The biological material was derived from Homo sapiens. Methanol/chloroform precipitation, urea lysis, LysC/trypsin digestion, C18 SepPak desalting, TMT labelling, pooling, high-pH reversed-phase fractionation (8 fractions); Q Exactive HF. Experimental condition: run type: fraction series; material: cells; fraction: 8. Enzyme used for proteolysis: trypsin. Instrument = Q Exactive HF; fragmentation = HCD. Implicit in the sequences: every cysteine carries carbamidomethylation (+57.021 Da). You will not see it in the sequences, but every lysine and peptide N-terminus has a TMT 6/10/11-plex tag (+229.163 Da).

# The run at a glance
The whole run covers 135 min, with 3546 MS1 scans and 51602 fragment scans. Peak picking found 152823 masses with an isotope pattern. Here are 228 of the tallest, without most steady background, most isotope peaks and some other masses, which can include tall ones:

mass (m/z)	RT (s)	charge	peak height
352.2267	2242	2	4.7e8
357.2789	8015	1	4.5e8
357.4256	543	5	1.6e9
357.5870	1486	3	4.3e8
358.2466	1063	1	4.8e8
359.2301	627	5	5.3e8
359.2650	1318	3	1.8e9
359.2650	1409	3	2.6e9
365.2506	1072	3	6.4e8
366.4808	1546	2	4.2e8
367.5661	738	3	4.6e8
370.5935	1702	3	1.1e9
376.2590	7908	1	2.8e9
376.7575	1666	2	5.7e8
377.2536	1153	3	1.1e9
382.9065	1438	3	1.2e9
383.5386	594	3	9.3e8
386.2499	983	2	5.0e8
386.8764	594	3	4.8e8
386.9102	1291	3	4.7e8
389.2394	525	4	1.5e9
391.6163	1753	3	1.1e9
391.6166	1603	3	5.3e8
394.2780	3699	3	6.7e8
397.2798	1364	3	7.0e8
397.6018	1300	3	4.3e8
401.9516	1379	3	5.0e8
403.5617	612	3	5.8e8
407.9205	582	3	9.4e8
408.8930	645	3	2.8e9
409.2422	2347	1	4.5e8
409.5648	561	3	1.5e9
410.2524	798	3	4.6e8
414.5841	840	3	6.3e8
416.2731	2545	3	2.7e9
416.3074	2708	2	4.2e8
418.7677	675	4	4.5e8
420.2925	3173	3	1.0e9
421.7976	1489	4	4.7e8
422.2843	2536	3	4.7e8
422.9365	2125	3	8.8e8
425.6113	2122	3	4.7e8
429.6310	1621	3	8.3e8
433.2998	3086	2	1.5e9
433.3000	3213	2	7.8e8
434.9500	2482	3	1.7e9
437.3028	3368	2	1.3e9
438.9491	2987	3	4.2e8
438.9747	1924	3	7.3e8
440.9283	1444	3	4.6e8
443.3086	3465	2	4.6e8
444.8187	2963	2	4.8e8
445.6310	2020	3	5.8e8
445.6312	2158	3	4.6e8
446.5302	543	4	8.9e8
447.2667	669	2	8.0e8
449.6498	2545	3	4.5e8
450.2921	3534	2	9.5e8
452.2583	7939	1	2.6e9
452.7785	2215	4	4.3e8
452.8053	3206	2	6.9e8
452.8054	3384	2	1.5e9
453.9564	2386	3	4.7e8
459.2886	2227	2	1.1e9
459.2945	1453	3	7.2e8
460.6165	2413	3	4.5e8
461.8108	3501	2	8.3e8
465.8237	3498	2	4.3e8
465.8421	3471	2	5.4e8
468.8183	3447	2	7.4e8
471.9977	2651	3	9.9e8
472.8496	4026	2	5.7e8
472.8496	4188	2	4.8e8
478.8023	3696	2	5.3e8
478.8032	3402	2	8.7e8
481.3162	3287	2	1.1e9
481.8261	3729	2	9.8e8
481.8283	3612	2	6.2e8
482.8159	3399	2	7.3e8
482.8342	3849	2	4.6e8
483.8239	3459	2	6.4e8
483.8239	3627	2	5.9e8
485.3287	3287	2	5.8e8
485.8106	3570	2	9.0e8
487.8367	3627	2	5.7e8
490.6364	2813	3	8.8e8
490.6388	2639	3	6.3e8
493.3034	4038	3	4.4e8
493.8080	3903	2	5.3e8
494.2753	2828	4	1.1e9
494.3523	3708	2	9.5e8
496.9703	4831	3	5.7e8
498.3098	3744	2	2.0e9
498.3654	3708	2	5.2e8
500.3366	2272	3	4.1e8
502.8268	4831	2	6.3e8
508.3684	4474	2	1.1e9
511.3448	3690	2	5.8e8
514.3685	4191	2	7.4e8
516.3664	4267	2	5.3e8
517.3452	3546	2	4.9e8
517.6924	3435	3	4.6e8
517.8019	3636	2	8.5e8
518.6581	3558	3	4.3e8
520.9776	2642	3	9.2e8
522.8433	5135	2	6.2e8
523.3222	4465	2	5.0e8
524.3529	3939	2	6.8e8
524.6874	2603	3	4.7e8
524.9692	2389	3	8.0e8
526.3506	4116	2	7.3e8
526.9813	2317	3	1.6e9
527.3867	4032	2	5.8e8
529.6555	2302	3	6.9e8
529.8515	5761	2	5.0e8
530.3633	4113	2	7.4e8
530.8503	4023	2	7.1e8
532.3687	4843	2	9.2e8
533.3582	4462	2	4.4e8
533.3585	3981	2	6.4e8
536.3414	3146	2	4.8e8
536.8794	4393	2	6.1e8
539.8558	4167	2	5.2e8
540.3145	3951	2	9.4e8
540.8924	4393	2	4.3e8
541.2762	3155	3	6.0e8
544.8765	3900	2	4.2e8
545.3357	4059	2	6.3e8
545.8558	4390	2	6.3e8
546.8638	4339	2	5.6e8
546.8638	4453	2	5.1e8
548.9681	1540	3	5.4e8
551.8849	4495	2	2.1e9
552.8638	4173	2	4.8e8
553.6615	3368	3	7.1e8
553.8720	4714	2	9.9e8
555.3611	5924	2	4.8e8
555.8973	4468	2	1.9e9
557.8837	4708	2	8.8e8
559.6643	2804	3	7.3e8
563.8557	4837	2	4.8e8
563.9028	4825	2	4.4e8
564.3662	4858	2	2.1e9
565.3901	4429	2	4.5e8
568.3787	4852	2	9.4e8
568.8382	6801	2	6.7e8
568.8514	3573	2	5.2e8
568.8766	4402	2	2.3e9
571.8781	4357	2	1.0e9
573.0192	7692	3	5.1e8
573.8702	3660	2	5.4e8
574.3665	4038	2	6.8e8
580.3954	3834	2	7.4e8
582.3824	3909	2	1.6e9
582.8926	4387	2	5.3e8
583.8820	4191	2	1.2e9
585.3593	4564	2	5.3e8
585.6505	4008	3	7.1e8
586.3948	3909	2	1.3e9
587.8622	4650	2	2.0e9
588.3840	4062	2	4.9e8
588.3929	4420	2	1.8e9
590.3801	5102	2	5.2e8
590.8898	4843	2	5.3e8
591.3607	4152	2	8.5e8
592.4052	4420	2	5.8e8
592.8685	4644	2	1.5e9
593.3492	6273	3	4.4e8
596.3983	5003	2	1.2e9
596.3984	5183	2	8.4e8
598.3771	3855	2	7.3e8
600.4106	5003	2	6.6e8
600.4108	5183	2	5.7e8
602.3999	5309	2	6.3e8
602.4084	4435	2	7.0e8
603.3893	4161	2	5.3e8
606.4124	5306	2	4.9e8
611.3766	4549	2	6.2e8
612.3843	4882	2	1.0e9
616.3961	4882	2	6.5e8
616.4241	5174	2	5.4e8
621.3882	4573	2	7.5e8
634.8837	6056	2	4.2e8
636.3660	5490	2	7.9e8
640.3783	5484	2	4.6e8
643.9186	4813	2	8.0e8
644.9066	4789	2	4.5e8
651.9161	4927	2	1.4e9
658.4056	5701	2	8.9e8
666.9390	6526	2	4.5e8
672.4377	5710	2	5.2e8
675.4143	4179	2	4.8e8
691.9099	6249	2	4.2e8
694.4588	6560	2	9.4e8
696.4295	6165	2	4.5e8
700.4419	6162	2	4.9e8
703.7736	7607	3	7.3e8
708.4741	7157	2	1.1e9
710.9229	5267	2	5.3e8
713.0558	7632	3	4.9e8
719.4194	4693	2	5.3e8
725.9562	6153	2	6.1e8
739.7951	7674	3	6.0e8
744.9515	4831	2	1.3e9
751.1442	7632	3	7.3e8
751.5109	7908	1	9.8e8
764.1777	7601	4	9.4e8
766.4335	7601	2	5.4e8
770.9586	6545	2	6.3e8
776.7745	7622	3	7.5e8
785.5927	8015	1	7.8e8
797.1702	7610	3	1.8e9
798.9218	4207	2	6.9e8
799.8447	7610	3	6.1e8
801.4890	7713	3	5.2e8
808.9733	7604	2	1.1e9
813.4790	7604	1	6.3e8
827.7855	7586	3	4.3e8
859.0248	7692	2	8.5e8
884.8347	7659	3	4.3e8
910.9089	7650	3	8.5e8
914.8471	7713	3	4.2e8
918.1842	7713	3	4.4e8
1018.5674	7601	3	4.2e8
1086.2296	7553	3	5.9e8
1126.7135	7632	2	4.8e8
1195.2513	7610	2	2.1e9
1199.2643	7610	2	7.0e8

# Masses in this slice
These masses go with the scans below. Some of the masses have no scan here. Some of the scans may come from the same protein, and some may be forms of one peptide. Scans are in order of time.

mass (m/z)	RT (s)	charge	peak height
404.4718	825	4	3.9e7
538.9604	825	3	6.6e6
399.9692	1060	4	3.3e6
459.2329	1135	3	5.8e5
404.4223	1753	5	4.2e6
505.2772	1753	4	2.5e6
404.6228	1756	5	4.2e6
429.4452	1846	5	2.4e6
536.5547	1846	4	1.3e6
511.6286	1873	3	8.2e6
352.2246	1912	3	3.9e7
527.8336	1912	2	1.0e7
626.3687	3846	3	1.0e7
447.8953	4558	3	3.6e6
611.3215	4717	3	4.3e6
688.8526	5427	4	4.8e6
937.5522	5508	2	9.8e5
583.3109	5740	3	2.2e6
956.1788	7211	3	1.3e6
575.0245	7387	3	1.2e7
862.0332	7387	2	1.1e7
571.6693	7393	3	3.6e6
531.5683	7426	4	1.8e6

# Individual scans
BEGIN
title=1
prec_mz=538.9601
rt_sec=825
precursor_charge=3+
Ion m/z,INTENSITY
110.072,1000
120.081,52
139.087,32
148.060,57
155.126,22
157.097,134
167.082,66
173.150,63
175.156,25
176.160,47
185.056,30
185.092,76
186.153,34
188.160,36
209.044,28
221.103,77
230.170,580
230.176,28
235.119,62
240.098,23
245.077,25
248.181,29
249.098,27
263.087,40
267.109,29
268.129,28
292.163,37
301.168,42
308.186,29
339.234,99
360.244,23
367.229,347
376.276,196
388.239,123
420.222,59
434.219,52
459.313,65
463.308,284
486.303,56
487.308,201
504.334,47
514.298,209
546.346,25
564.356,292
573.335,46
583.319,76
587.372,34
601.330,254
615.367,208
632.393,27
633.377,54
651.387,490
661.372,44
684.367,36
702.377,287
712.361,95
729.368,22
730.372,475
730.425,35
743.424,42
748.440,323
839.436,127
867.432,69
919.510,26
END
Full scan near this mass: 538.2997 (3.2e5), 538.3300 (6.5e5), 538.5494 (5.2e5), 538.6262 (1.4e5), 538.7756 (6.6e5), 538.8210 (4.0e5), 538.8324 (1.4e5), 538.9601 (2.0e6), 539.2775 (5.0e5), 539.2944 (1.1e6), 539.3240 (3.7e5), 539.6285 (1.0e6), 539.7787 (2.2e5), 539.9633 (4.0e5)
What it could be:
  HFSEHPSTSK	secure, 99%
Protein: 17S U2 SnRNP complex component HTATSF1 (HTATSF1, O43719)
Labelled peaks: 110.072 imm. H; 120.081 imm. F; 157.097 PS-CO internal; 167.082 PS-H2O internal; 185.092 PS internal; 230.170 intact tag; 235.119 HP internal; 249.098 EH-H2O internal; 267.109 EH internal; 292.163 b3-H2O^2; 301.168 b3^2; 339.234 a1; 367.229 b1; 376.276 y1; 434.219 b5^2; 463.308 y2; 486.303 a2; 514.298 b2; 546.346 y3-H2O; 564.356 y3; 573.335 a3; 583.319 b3-H2O; 601.330 b3; 633.377 y4-H2O; 651.387 y4; 702.377 a4; 712.361 b4-H2O; 730.372 b4; 730.425 y5-H2O; 748.440 y5; 839.436 a5; 867.432 b5

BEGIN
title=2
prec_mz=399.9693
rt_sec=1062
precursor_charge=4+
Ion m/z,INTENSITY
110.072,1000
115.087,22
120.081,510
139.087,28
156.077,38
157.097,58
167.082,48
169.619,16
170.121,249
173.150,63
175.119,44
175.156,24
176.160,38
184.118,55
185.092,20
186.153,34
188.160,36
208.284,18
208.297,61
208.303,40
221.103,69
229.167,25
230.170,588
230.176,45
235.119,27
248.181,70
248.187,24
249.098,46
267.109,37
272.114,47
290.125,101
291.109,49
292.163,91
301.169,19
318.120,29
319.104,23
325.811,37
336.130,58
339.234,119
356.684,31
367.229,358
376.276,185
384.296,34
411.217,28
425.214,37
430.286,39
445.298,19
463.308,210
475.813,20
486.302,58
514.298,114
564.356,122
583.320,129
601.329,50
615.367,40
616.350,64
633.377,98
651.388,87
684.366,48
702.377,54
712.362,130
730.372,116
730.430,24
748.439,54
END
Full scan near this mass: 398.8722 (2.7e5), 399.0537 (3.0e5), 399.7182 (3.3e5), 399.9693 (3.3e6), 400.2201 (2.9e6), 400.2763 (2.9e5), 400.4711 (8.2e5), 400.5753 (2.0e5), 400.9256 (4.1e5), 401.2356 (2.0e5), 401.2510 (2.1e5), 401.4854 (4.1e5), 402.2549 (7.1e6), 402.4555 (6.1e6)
What it could be: none found

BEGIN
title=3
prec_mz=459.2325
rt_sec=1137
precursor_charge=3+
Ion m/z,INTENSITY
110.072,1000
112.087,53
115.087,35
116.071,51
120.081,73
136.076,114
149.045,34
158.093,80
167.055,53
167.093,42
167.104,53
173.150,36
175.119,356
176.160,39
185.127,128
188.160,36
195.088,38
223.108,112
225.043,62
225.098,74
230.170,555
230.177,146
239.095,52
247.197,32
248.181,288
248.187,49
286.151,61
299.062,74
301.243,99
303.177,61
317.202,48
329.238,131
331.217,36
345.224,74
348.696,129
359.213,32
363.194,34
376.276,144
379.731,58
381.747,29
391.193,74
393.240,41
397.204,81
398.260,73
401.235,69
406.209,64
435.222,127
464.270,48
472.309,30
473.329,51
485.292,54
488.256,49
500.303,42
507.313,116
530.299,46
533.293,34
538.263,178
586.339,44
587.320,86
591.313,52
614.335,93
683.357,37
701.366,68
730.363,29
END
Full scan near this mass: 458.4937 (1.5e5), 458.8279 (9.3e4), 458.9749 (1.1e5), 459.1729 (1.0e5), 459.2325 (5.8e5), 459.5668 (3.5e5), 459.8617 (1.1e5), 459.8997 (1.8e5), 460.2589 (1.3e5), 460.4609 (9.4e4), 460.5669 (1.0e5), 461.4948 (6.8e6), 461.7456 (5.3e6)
What it could be:
  VS(-h2o)SESHFSER	favoured, 65%
  VSS(-h2o)ESHFSER	outside chance, 15%
  VSSES(-h2o)HFSER	outside chance, 10%
Protein: E3 ubiquitin-protein ligase listerin (LTN1, O94822)
Labelled peaks, taking the likeliest candidate: 110.072 imm. H; 112.087 imm. R-NH3; 120.081 imm. F; 158.093 y1-NH3; 175.119 y1; 230.170 intact tag; 286.151 y2-H2O; 301.243 a1; 329.238 b1; 391.193 y3; 398.260 b2; 485.292 b3; 538.263 y4; 586.339 a4; 614.335 b4; 683.357 b5-H2O; 701.366 b5

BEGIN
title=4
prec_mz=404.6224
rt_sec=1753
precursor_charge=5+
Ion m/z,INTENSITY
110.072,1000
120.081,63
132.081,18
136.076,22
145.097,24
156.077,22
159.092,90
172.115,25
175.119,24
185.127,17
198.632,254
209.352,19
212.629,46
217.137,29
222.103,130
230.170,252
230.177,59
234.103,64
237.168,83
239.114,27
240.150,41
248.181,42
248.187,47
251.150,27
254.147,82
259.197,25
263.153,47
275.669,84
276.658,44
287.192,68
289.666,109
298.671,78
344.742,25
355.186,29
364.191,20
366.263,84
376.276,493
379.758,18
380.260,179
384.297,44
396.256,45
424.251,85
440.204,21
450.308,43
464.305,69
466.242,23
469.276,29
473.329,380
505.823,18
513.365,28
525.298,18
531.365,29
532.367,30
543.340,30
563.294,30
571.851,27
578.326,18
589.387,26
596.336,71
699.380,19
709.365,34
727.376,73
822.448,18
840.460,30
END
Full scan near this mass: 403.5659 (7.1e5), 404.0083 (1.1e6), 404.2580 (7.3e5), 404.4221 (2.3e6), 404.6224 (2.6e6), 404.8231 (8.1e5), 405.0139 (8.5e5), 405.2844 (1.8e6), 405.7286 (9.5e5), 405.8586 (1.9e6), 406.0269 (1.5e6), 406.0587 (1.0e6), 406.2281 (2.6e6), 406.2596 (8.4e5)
What it could be:
  GHTAMLHTGSWHPK as its M+1 isotope	secure, 99%
Protein: WD repeat-containing protein 70 (WDR70, Q9NW82)
Labelled peaks: 110.072 imm. H; 159.092 imm. W; 212.629 b2^2; 230.170 intact tag; 237.168 y2^2; 239.114 HT internal; 251.150 LH internal; 254.147 b3-H2O^2; 259.197 a1; 263.153 b3^2; 287.192 b1; 289.666 b4-H2O^2; 298.671 b4^2; 355.186 b5-H2O^2; 364.191 b5^2; 376.276 y1; 396.256 a2; 424.251 b2; 473.329 y2; 525.298 b3; 578.326 b4-H2O; 596.336 b4; 699.380 a5; 709.365 b5-H2O; 727.376 b5; 822.448 b6-H2O; 840.460 b6

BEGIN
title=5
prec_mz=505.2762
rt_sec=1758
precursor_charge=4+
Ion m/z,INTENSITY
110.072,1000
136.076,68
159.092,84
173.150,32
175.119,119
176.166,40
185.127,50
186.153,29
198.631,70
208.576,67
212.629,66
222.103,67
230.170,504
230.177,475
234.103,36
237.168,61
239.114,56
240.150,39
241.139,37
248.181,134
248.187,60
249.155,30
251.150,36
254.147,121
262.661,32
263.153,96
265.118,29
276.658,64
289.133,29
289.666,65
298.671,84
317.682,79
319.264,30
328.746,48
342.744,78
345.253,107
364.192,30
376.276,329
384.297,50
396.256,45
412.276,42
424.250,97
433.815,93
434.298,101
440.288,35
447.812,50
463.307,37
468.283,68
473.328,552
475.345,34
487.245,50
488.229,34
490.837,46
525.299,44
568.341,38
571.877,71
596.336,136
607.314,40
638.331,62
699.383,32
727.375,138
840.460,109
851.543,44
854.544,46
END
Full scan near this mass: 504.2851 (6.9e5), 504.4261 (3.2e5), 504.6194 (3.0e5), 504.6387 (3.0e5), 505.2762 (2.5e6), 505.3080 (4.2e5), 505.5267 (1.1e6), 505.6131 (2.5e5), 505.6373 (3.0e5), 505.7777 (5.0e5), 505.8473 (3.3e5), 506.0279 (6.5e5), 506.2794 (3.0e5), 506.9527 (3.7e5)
What it could be:
  GHTAMLHTGSWHPK	secure, 99%
Protein: WD repeat-containing protein 70 (WDR70, Q9NW82)
Labelled peaks: 110.072 imm. H; 159.092 imm. W; 212.629 b2^2; 230.170 intact tag; 237.168 y2^2; 239.114 HT internal; 251.150 LH internal; 254.147 b3-H2O^2; 263.153 b3^2; 289.666 b4-H2O^2; 298.671 b4^2; 364.192 b5^2; 376.276 y1; 396.256 a2; 424.250 b2; 473.328 y2; 525.299 b3; 568.341 a4; 596.336 b4; 699.383 a5; 727.375 b5; 840.460 b6

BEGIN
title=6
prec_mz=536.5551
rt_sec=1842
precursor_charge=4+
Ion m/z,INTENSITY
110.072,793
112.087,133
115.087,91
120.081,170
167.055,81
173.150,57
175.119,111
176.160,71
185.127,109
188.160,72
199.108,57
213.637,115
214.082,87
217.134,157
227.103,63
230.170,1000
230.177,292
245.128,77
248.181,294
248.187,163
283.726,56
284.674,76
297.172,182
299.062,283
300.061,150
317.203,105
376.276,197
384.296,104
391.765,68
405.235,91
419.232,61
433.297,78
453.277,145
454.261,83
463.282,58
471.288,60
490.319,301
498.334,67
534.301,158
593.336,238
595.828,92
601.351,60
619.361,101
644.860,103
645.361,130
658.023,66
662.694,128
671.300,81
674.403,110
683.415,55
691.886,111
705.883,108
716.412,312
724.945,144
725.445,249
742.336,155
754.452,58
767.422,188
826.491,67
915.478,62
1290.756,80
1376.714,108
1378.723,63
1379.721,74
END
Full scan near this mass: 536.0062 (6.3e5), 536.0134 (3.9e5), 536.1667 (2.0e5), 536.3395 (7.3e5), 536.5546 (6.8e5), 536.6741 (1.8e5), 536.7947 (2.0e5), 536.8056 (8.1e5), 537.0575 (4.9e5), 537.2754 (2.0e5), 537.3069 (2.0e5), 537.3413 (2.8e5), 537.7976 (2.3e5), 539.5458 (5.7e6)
What it could be:
  SHRPFVNFGRPEGGK	secure, 99%
Protein: RNA-binding protein 12B (RBM12B, Q8IXT5)
Labelled peaks: 110.072 imm. H; 112.087 imm. R-NH3; 120.081 imm. F; 230.170 intact tag; 297.172 b3-NH3^2; 317.203 b1; 376.276 y1; 419.232 b5-NH3^2; 433.297 y2; 454.261 b2; 490.319 y3; 534.301 b7^2; 593.336 b3-NH3; 595.828 y9^2; 601.351 y4-H2O; 619.361 y4; 645.361 y10^2; 705.883 b10-NH3^2; 716.412 y5; 767.422 y12^2

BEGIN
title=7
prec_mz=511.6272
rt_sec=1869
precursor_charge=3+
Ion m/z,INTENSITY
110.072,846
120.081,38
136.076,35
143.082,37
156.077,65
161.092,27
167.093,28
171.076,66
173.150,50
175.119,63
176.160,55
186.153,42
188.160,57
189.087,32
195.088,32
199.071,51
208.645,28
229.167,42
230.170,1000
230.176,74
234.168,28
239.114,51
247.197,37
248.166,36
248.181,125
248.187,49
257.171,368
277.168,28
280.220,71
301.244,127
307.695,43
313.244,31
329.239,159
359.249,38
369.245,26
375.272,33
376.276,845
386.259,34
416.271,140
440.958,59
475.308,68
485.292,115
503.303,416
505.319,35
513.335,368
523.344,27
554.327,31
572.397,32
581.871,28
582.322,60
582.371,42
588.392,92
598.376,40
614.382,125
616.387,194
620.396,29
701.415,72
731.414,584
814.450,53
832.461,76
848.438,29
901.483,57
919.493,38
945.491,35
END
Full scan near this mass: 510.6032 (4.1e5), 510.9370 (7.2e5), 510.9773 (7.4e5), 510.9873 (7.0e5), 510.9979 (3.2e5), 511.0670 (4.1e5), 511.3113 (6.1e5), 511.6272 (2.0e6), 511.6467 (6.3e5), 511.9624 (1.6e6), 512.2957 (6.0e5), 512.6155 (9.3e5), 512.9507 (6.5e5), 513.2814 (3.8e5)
What it could be:
  VSSLDTSTHK	secure, 99%
Protein: ATP-dependent RNA helicase DDX50 (DDX50, Q9BQ39)
Labelled peaks: 110.072 imm. H; 161.092 TS-CO internal; 171.076 TS-H2O internal; 189.087 TS internal; 230.170 intact tag; 239.114 TH internal; 257.171 y2^2; 301.244 a1; 307.695 y3^2; 329.239 b1; 359.249 y1-NH3; 376.276 y1; 416.271 b2; 475.308 a3; 485.292 b3-H2O; 503.303 b3; 513.335 y2; 588.392 a4; 598.376 b4-H2O; 614.382 y3; 616.387 b4; 701.415 y4; 731.414 b5; 814.450 b6-H2O; 832.461 b6; 901.483 b7-H2O; 919.493 b7

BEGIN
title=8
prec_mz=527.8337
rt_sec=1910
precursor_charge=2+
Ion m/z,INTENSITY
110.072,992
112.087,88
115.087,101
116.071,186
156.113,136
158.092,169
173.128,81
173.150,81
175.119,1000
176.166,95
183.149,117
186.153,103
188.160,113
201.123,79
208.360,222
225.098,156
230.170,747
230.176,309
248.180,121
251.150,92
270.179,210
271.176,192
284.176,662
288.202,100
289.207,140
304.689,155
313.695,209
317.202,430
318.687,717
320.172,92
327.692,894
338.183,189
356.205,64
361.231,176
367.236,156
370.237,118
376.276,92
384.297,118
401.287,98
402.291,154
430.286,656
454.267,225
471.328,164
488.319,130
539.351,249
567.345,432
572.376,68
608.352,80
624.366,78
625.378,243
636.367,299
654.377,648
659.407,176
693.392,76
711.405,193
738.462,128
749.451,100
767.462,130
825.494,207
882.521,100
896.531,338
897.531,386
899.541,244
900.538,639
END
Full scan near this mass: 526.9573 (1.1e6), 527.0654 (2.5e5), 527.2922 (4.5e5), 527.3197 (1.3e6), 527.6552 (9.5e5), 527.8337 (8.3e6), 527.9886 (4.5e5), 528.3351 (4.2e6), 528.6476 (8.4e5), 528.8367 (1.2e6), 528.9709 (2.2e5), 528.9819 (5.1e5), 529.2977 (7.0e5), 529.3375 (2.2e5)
What it could be:
  SLHSIIR	secure, 99%
Protein: Tubulin--tyrosine ligase-like protein 12 (TTLL12, Q14166)
Labelled peaks: 110.072 imm. H; 112.087 imm. R-NH3; 158.092 y1-NH3; 173.128 SI-CO internal; 175.119 y1; 201.123 SI internal; 225.098 HS internal; 230.170 intact tag; 251.150 LH internal; 271.176 y2-NH3; 288.202 y2; 289.207 a1; 317.202 b1; 318.687 b4-H2O^2; 320.172 LHS-H2O internal; 327.692 b4^2; 338.183 LHS internal; 401.287 y3; 402.291 a2; 430.286 b2; 488.319 y4; 539.351 a3; 567.345 b3; 608.352 y5-NH3; 625.378 y5; 636.367 b4-H2O; 654.377 b4; 738.462 y6; 749.451 b5-H2O; 767.462 b5

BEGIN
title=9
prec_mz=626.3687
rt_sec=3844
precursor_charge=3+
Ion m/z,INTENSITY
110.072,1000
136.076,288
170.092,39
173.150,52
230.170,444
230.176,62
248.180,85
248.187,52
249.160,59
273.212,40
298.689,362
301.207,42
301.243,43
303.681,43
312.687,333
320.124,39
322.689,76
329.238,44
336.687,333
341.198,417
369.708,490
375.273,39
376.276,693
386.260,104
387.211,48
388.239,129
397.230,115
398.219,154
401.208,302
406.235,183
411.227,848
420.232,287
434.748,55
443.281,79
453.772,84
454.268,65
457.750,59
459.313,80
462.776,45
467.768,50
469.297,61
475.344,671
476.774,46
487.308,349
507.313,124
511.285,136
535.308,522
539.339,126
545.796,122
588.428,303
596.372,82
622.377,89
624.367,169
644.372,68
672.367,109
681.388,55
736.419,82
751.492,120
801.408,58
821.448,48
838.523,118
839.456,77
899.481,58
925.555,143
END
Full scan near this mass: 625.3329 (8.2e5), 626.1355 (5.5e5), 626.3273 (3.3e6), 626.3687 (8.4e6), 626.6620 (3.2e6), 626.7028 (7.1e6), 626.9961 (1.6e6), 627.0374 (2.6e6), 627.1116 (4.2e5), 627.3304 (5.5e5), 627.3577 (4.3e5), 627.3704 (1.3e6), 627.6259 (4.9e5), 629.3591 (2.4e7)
What it could be:
  VGTHGGTLSSYIVK	secure, 99%
Protein: WD repeat-containing protein 70 (WDR70, Q9NW82)
Labelled peaks: 110.072 imm. H; 136.076 imm. Y; 230.170 intact tag; 301.243 a1; 303.681 b4-H2O^2; 312.687 b4^2; 329.238 b1; 341.198 b5^2; 369.708 b6^2; 376.276 y1; 386.260 b2; 411.227 b7-H2O^2; 420.232 b7^2; 459.313 a3; 467.768 b8-H2O^2; 469.297 b3-H2O; 475.344 y2; 476.774 b8^2; 487.308 b3; 511.285 b9-H2O^2; 588.428 y3; 596.372 a4; 624.367 b4; 681.388 b5; 751.492 y4; 821.448 b7-H2O; 838.523 y5; 839.456 b7; 925.555 y6

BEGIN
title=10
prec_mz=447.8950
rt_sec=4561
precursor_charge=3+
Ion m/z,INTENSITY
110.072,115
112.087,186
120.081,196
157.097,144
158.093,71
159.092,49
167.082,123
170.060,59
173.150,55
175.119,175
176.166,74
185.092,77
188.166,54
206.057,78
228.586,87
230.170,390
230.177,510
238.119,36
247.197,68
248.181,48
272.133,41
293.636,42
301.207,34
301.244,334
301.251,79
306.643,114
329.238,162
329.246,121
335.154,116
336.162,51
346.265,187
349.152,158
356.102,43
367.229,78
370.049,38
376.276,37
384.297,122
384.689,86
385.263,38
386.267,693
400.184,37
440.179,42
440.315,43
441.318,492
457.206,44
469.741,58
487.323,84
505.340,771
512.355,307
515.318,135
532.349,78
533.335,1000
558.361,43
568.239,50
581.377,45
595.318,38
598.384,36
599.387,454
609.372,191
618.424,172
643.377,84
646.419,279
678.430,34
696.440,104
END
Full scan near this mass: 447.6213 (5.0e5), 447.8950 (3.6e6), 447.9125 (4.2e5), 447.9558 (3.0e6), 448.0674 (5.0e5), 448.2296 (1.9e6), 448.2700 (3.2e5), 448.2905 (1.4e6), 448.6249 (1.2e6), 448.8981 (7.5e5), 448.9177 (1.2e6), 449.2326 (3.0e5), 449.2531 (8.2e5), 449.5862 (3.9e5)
What it could be: unassigned

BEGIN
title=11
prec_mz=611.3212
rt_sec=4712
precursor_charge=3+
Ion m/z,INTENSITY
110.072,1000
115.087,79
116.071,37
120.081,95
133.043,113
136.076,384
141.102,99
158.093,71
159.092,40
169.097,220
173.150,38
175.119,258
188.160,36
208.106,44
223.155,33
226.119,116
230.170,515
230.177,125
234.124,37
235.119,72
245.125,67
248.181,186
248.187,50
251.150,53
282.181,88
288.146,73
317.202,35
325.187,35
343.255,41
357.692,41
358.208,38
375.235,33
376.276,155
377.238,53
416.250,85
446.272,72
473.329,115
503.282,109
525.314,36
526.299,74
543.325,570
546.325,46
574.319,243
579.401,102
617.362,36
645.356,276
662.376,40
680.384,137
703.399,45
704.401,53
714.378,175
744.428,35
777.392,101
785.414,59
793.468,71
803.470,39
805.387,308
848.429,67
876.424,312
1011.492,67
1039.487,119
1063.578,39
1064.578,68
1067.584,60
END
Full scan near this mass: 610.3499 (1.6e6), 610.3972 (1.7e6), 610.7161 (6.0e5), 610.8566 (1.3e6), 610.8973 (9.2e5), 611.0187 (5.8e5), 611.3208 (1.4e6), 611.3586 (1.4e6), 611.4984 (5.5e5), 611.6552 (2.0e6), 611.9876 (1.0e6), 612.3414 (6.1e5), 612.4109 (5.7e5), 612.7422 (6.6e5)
What it could be:
  WSAACAYLHPALSR	secure, 99%
Protein: Choline dehydrogenase, mitochondrial (CHDH, Q8NE62)
Labelled peaks: 110.072 imm. H; 133.043 imm. C(cam); 136.076 imm. Y; 141.102 PA-CO internal; 158.093 y1-NH3; 159.092 imm. W; 169.097 PA internal; 175.119 y1; 223.155 LH-CO internal; 230.170 intact tag; 235.119 HP internal; 245.125 y2-NH3; 251.150 LH internal; 282.181 PAL internal; 358.208 y3-NH3; 375.235 y3; 416.250 b1; 446.272 y4; 503.282 b2; 525.314 y5-H2O; 526.299 y5-NH3; 543.325 y5; 546.325 a3; 574.319 b3; 617.362 a4; 645.356 b4; 662.376 y6-H2O; 680.384 y6; 777.392 a5; 793.468 y7; 805.387 b5; 848.429 a6; 876.424 b6; 1011.492 a7; 1039.487 b7

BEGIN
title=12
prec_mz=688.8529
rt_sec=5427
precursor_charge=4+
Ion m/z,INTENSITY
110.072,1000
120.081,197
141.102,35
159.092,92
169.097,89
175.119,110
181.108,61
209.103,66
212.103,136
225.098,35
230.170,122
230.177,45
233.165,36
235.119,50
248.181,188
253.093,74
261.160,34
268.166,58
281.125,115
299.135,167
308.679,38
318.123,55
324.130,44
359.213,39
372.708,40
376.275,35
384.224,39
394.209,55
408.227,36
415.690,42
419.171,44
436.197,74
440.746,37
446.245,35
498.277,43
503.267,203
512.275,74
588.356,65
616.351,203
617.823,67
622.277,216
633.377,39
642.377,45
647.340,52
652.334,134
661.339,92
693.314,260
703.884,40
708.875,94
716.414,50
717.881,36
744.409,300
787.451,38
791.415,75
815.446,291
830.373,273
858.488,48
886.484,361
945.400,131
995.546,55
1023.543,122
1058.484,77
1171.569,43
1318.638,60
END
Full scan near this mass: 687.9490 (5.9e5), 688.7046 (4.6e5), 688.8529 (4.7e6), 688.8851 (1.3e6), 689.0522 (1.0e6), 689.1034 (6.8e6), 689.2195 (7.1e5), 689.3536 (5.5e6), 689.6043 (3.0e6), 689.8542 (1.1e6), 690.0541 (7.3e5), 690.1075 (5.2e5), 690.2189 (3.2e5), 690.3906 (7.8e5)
What it could be:
  ESGLQAAHPNSIFLIDHAWTCR	secure, 99%
Protein: Tubulin--tyrosine ligase-like protein 12 (TTLL12, Q14166)
Labelled peaks: 110.072 imm. H; 120.081 imm. F; 159.092 imm. W; 175.119 y1; 181.108 AH-CO internal; 209.103 AH internal; 212.103 PN internal; 225.098 DH-CO internal; 230.170 intact tag; 233.165 IF-CO internal; 235.119 HP internal; 253.093 DH internal; 261.160 IF internal; 281.125 PNS-H2O internal; 299.135 PNS internal; 318.123 y2-NH3; 324.130 DHA internal; 359.213 b1; 384.224 LQAA internal; 415.690 y6^2; 419.171 y3-NH3; 436.197 y3; 446.245 b2; 503.267 b3; 512.275 b8^2; 588.356 a4; 616.351 b4; 617.823 b10^2; 622.277 y4; 652.334 b11-H2O^2; 661.339 b11^2; 693.314 y5; 708.875 b12-H2O^2; 716.414 a5; 717.881 b12^2; 744.409 b5; 787.451 a6; 791.415 b13^2; 815.446 b6; 830.373 y6; 858.488 a7; 886.484 b7; 945.400 y7; 995.546 a8; 1023.543 b8; 1058.484 y8; 1171.569 y9; 1318.638 y10

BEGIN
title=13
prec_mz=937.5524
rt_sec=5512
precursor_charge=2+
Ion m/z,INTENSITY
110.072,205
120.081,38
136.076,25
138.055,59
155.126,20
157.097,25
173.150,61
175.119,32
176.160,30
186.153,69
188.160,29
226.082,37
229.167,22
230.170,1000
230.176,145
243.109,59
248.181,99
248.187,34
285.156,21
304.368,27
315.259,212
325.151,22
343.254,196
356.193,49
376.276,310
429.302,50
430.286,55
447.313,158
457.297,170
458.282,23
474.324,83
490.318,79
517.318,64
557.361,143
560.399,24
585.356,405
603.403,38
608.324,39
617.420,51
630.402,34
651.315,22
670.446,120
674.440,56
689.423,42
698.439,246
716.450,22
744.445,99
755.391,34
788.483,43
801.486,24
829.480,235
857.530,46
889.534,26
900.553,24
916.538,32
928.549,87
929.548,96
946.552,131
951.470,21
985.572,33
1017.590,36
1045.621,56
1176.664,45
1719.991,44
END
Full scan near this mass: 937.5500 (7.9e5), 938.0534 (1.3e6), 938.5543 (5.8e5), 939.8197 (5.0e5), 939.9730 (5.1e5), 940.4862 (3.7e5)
What it could be:
  LNQIMVGTGNGLAK	secure, 98%
Protein: WD repeat-containing protein 70 (WDR70, Q9NW82)
Labelled peaks: 157.097 VG internal; 230.170 intact tag; 243.109 NQ internal; 285.156 NGL internal; 315.259 a1; 343.254 b1; 356.193 NQI internal; 376.276 y1; 429.302 a2; 430.286 y2-NH3; 447.313 y2; 457.297 b2; 557.361 a3; 560.399 y3; 585.356 b3; 617.420 y4; 670.446 a4; 698.439 b4; 788.483 y6; 801.486 a5; 829.480 b5; 889.534 y7; 900.553 a6; 928.549 b6; 929.548 b6 iso1; 946.552 y8; 985.572 b7; 1045.621 y9; 1176.664 y10

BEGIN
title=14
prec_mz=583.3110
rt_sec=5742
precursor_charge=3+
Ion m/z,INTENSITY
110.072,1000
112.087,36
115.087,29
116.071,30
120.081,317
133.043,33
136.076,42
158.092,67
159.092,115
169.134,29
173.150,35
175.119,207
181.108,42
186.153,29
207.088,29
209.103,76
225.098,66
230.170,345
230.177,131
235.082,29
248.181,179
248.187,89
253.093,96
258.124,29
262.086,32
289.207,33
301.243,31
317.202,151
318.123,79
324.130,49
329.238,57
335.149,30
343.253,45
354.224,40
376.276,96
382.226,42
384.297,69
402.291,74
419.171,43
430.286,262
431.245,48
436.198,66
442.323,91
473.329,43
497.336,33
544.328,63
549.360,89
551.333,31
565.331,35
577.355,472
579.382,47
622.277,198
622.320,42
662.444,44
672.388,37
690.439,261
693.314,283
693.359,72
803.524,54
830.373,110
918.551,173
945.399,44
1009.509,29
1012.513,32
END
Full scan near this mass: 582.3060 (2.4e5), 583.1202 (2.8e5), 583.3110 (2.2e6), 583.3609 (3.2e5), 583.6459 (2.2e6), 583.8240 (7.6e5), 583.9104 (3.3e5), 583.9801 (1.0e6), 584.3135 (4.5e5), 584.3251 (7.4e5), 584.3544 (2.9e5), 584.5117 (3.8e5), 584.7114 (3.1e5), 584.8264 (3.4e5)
Compared with scan 12, the neutral mass is about 1004.47 Da lighter. Shared peaks include scan 12's y1, y3, y4, y5, y6 and y7.
What it could be:
  SIFLIDHAWTCR	secure, 99%
Protein: Tubulin--tyrosine ligase-like protein 12 (TTLL12, Q14166)
Labelled peaks: 110.072 imm. H; 112.087 imm. R-NH3; 120.081 imm. F; 133.043 imm. C(cam); 158.092 y1-NH3; 159.092 imm. W; 175.119 y1; 181.108 HA-CO internal; 209.103 HA internal; 225.098 DH-CO internal; 230.170 intact tag; 253.093 DH internal; 258.124 AW internal; 262.086 TC internal; 289.207 a1; 317.202 b1; 318.123 y2-NH3; 324.130 DHA internal; 335.149 y2; 402.291 a2; 419.171 y3-NH3; 430.286 b2; 436.198 y3; 549.360 a3; 577.355 b3; 622.277 y4; 662.444 a4; 690.439 b4; 693.314 y5; 803.524 b5; 830.373 y6; 918.551 b6; 945.399 y7

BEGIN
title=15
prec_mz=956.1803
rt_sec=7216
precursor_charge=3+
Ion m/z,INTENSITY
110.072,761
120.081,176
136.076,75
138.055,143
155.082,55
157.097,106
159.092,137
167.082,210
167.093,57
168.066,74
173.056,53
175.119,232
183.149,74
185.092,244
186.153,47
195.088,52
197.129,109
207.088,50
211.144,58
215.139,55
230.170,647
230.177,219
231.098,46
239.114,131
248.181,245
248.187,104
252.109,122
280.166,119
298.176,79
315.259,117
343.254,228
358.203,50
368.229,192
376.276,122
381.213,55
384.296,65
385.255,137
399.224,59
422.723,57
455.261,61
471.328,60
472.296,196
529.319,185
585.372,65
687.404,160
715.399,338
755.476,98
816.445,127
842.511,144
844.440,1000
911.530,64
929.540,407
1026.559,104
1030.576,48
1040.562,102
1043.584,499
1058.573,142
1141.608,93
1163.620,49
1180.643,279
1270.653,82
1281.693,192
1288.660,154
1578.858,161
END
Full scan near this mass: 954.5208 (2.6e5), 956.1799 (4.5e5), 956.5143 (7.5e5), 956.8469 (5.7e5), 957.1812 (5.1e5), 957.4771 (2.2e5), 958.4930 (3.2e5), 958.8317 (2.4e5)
What it could be:
  IEGWELTTEPSLTHNSSGLLSPLR	secure, 99%
Protein: E3 ubiquitin-protein ligase listerin (LTN1, O94822)
Labelled peaks: 110.072 imm. H; 157.097 PS-CO internal; 159.092 imm. W; 167.082 PS-H2O internal; 175.119 y1; 183.149 PL-CO internal; 185.092 PS internal; 197.129 LT-H2O internal; 211.144 PL internal; 215.139 LT internal; 230.170 intact tag; 231.098 TE internal; 239.114 TH internal; 252.109 HN internal; 280.166 PSL-H2O internal; 298.176 PSL internal; 315.259 a1; 343.254 b1; 368.229 y3-NH3; 385.255 y3; 399.224 PSLT internal; 455.261 y4-NH3; 472.296 b2; 529.319 b3; 585.372 y5; 687.404 a4; 715.399 b4; 755.476 y7; 816.445 a5; 842.511 y8; 844.440 b5; 911.530 y9-H2O; 929.540 y9; 1026.559 y10-NH3; 1030.576 a7; 1040.562 b7-H2O; 1043.584 y10; 1058.573 b7; 1141.608 b8-H2O; 1163.620 y11-NH3; 1180.643 y11; 1270.653 b9-H2O; 1281.693 y12; 1288.660 b9; 1578.858 y15

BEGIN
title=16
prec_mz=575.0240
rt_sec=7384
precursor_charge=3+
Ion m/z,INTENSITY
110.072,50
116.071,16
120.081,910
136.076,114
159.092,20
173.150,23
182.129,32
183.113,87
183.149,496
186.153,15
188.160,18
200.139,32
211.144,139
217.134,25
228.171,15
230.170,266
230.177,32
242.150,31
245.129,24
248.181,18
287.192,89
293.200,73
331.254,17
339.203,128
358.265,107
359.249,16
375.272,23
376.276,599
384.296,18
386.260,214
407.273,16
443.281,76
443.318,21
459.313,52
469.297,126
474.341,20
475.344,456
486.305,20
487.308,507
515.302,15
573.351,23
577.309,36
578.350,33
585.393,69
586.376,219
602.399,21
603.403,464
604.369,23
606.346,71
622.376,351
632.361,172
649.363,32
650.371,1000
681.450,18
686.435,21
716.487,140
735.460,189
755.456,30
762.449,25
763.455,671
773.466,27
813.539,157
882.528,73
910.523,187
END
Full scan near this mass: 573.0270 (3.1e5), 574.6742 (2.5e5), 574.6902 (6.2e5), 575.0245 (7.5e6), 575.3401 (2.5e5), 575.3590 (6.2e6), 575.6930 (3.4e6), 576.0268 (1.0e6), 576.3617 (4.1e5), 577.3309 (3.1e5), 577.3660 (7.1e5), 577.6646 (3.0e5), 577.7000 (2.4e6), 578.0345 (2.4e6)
What it could be:
  GVTYLFPIQVK	secure, 99%
Protein: ATP-dependent RNA helicase DDX50 (DDX50, Q9BQ39)
Labelled peaks: 120.081 imm. F; 136.076 imm. Y; 183.149 PI-CO internal; 211.144 PI internal; 217.134 FP-CO internal; 230.170 intact tag; 242.150 IQ internal; 245.129 FP internal; 287.192 b1; 339.203 PIQ internal; 358.265 a2; 359.249 y1-NH3; 376.276 y1; 386.260 b2; 407.273 y5^2; 459.313 a3; 469.297 b3-H2O; 475.344 y2; 487.308 b3; 585.393 y3-H2O; 586.376 y3-NH3; 603.403 y3; 622.376 a4; 632.361 b4-H2O; 650.371 b4; 716.487 y4; 735.460 a5; 763.455 b5; 813.539 y5; 882.528 a6; 910.523 b6

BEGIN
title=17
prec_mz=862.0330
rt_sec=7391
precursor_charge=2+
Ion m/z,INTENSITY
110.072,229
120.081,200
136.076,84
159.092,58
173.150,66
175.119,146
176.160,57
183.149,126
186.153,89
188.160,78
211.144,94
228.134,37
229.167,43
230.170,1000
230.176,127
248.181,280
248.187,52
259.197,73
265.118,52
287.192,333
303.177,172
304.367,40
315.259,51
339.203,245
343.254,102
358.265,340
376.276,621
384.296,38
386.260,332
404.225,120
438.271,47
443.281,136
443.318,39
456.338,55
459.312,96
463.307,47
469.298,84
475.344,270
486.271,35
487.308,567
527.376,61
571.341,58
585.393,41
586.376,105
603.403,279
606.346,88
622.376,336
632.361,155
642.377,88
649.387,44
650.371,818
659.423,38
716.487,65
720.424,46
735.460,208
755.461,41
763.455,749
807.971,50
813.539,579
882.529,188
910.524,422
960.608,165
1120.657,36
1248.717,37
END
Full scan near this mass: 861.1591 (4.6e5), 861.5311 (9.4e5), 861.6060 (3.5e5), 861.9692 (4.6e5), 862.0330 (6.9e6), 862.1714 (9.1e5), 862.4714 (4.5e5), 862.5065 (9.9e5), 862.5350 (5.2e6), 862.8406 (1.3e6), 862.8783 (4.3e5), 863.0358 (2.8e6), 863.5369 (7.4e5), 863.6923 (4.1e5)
Same neutral mass as scan 16, at another charge and at about the same time. Recurring here: scan 16's b4, b5, b6, y1, y2, y3, y4 and y5.
What it could be:
  GVTYLFPIQVK	secure, 99%
Protein: ATP-dependent RNA helicase DDX50 (DDX50, Q9BQ39)
Labelled peaks: 120.081 imm. F; 136.076 imm. Y; 183.149 PI-CO internal; 211.144 PI internal; 228.134 QV internal; 230.170 intact tag; 259.197 a1; 265.118 TY internal; 287.192 b1; 339.203 PIQ internal; 358.265 a2; 376.276 y1; 386.260 b2; 438.271 PIQV internal; 459.312 a3; 469.298 b3-H2O; 475.344 y2; 486.271 FPIQ internal; 487.308 b3; 585.393 y3-H2O; 586.376 y3-NH3; 603.403 y3; 622.376 a4; 632.361 b4-H2O; 650.371 b4; 716.487 y4; 735.460 a5; 763.455 b5; 813.539 y5; 882.529 a6; 910.524 b6; 960.608 y6; 1120.657 b8; 1248.717 b9

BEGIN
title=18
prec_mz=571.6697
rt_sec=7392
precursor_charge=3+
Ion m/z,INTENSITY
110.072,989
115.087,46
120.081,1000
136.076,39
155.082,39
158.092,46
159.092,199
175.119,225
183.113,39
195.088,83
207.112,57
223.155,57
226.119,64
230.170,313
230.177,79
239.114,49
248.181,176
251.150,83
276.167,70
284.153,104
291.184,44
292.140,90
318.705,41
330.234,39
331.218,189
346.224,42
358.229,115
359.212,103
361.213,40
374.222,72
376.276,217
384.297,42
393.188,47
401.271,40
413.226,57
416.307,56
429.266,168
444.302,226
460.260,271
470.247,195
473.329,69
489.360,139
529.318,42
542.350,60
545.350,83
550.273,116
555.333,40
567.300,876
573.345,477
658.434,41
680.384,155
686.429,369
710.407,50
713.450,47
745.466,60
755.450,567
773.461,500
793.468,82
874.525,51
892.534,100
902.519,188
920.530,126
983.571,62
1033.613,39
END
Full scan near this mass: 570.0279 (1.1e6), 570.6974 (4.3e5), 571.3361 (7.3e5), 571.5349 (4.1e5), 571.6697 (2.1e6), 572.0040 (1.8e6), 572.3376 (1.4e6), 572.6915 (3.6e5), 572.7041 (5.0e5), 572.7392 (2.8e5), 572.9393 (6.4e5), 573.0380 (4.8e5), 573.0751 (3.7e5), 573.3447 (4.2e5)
What it could be:
  ETLLSFLLPGHTR	secure, 99%
Protein: T-complex protein 11-like protein 1 (TCP11L1, Q9NUJ3)
Labelled peaks: 110.072 imm. H; 120.081 imm. F; 155.082 PG internal; 158.092 y1-NH3; 175.119 y1; 195.088 GH internal; 230.170 intact tag; 239.114 HT internal; 276.167 y2; 284.153 y5^2; 292.140 PGH internal; 331.218 a1; 359.212 b1; 393.188 PGHT internal; 413.226 y3; 460.260 b2; 470.247 y4; 545.350 a3; 550.273 y5-NH3; 555.333 b3-H2O; 567.300 y5; 573.345 b3; 658.434 a4; 680.384 y6; 686.429 b4; 710.407 b11-H2O^2; 745.466 a5; 755.450 b5-H2O; 773.461 b5; 793.468 y7; 892.534 a6; 902.519 b6-H2O; 920.530 b6; 1033.613 b7

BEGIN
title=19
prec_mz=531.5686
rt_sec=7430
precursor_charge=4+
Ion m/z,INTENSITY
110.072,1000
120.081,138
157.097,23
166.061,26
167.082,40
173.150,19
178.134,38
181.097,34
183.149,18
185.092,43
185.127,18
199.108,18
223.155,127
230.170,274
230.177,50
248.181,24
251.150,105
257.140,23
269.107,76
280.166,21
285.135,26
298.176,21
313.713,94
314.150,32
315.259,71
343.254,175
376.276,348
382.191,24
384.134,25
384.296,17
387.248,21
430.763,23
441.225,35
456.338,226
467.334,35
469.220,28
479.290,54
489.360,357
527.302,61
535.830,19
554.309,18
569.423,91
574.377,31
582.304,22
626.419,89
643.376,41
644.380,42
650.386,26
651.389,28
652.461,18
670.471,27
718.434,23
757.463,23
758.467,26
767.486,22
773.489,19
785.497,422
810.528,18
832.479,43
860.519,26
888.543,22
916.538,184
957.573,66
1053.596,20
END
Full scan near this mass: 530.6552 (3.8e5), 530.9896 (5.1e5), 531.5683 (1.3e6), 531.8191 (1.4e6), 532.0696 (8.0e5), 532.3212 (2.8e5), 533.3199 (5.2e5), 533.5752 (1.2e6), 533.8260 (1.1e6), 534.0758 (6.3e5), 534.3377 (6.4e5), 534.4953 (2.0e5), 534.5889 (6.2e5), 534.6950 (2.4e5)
What it could be:
  ILLTDMHLPSFHLK	secure, 99%
Protein: T-complex protein 11-like protein 1 (TCP11L1, Q9NUJ3)
Labelled peaks: 110.072 imm. H; 120.081 imm. F; 157.097 PS-CO internal; 167.082 PS-H2O internal; 185.092 PS internal; 223.155 HL-CO internal; 230.170 intact tag; 251.150 HL internal; 257.140 FH-CO internal; 269.107 MH internal; 280.166 LPS-H2O internal; 285.135 FH internal; 298.176 LPS internal; 313.713 y3^2; 315.259 a1; 343.254 b1; 376.276 y1; 382.191 MHL internal; 384.134 DMH internal; 387.248 y4^2; 430.763 y5^2; 456.338 b2; 469.220 PSFH internal; 479.290 y6^2; 489.360 y2; 527.302 b7^2; 535.830 y7^2; 569.423 b3; 582.304 PSFHL internal; 626.419 y3; 652.461 b4-H2O; 670.471 b4; 767.486 b5-H2O; 773.489 y4; 785.497 b5; 860.519 y5; 888.543 a6; 916.538 b6; 957.573 y6; 1053.596 b7

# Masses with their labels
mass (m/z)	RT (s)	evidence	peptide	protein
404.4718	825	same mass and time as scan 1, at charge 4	HFSEHPSTSK	HTATSF1
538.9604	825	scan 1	HFSEHPSTSK	HTATSF1
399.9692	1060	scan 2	unlabelled	-
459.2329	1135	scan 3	VS(-h2o)SESHFSER (site uncertain)	LTN1
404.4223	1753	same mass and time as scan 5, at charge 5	GHTAMLHTGSWHPK	WDR70
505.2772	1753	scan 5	GHTAMLHTGSWHPK	WDR70
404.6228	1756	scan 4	GHTAMLHTGSWHPK as its M+1 isotope	WDR70
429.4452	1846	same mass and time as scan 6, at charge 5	SHRPFVNFGRPEGGK	RBM12B
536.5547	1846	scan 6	SHRPFVNFGRPEGGK	RBM12B
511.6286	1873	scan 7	VSSLDTSTHK	DDX50
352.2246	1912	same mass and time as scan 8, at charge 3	SLHSIIR	TTLL12
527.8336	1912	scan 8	SLHSIIR	TTLL12
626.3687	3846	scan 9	VGTHGGTLSSYIVK	WDR70
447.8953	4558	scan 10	unlabelled	-
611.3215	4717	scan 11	WSAACAYLHPALSR	CHDH
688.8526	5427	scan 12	ESGLQAAHPNSIFLIDHAWTCR	TTLL12
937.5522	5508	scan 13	LNQIMVGTGNGLAK	WDR70
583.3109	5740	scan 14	SIFLIDHAWTCR	TTLL12
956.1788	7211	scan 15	IEGWELTTEPSLTHNSSGLLSPLR	LTN1
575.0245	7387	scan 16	GVTYLFPIQVK	DDX50
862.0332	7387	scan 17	GVTYLFPIQVK	DDX50
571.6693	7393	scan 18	ETLLSFLLPGHTR	TCP11L1
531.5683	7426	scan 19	ILLTDMHLPSFHLK	TCP11L1

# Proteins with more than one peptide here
- Scans 3 and 15: 2 peptides of E3 ubiquitin-protein ligase listerin (LTN1, O94822). These scans cover residues 563-586 and 761-770 of its 1766 residues.
- Scans 4, 5, 9 and 13: 3 peptides of WD repeat-containing protein 70 (WDR70, Q9NW82). These scans cover residues 281-294, 483-496 and 577-590 of its 654 residues.
- Scans 7, 16 and 17: 2 peptides of ATP-dependent RNA helicase DDX50 (DDX50, Q9BQ39). These scans cover residues 111-120 and 156-166 of its 737 residues.
- Scans 8, 12 and 14: 3 peptides of Tubulin--tyrosine ligase-like protein 12 (TTLL12, Q14166). These scans cover residues 106-127 and 434-440 of its 644 residues.
- Scans 18 and 19: 2 peptides of T-complex protein 11-like protein 1 (TCP11L1, Q9NUJ3). These scans cover residues 139-151 and 377-390 of its 509 residues.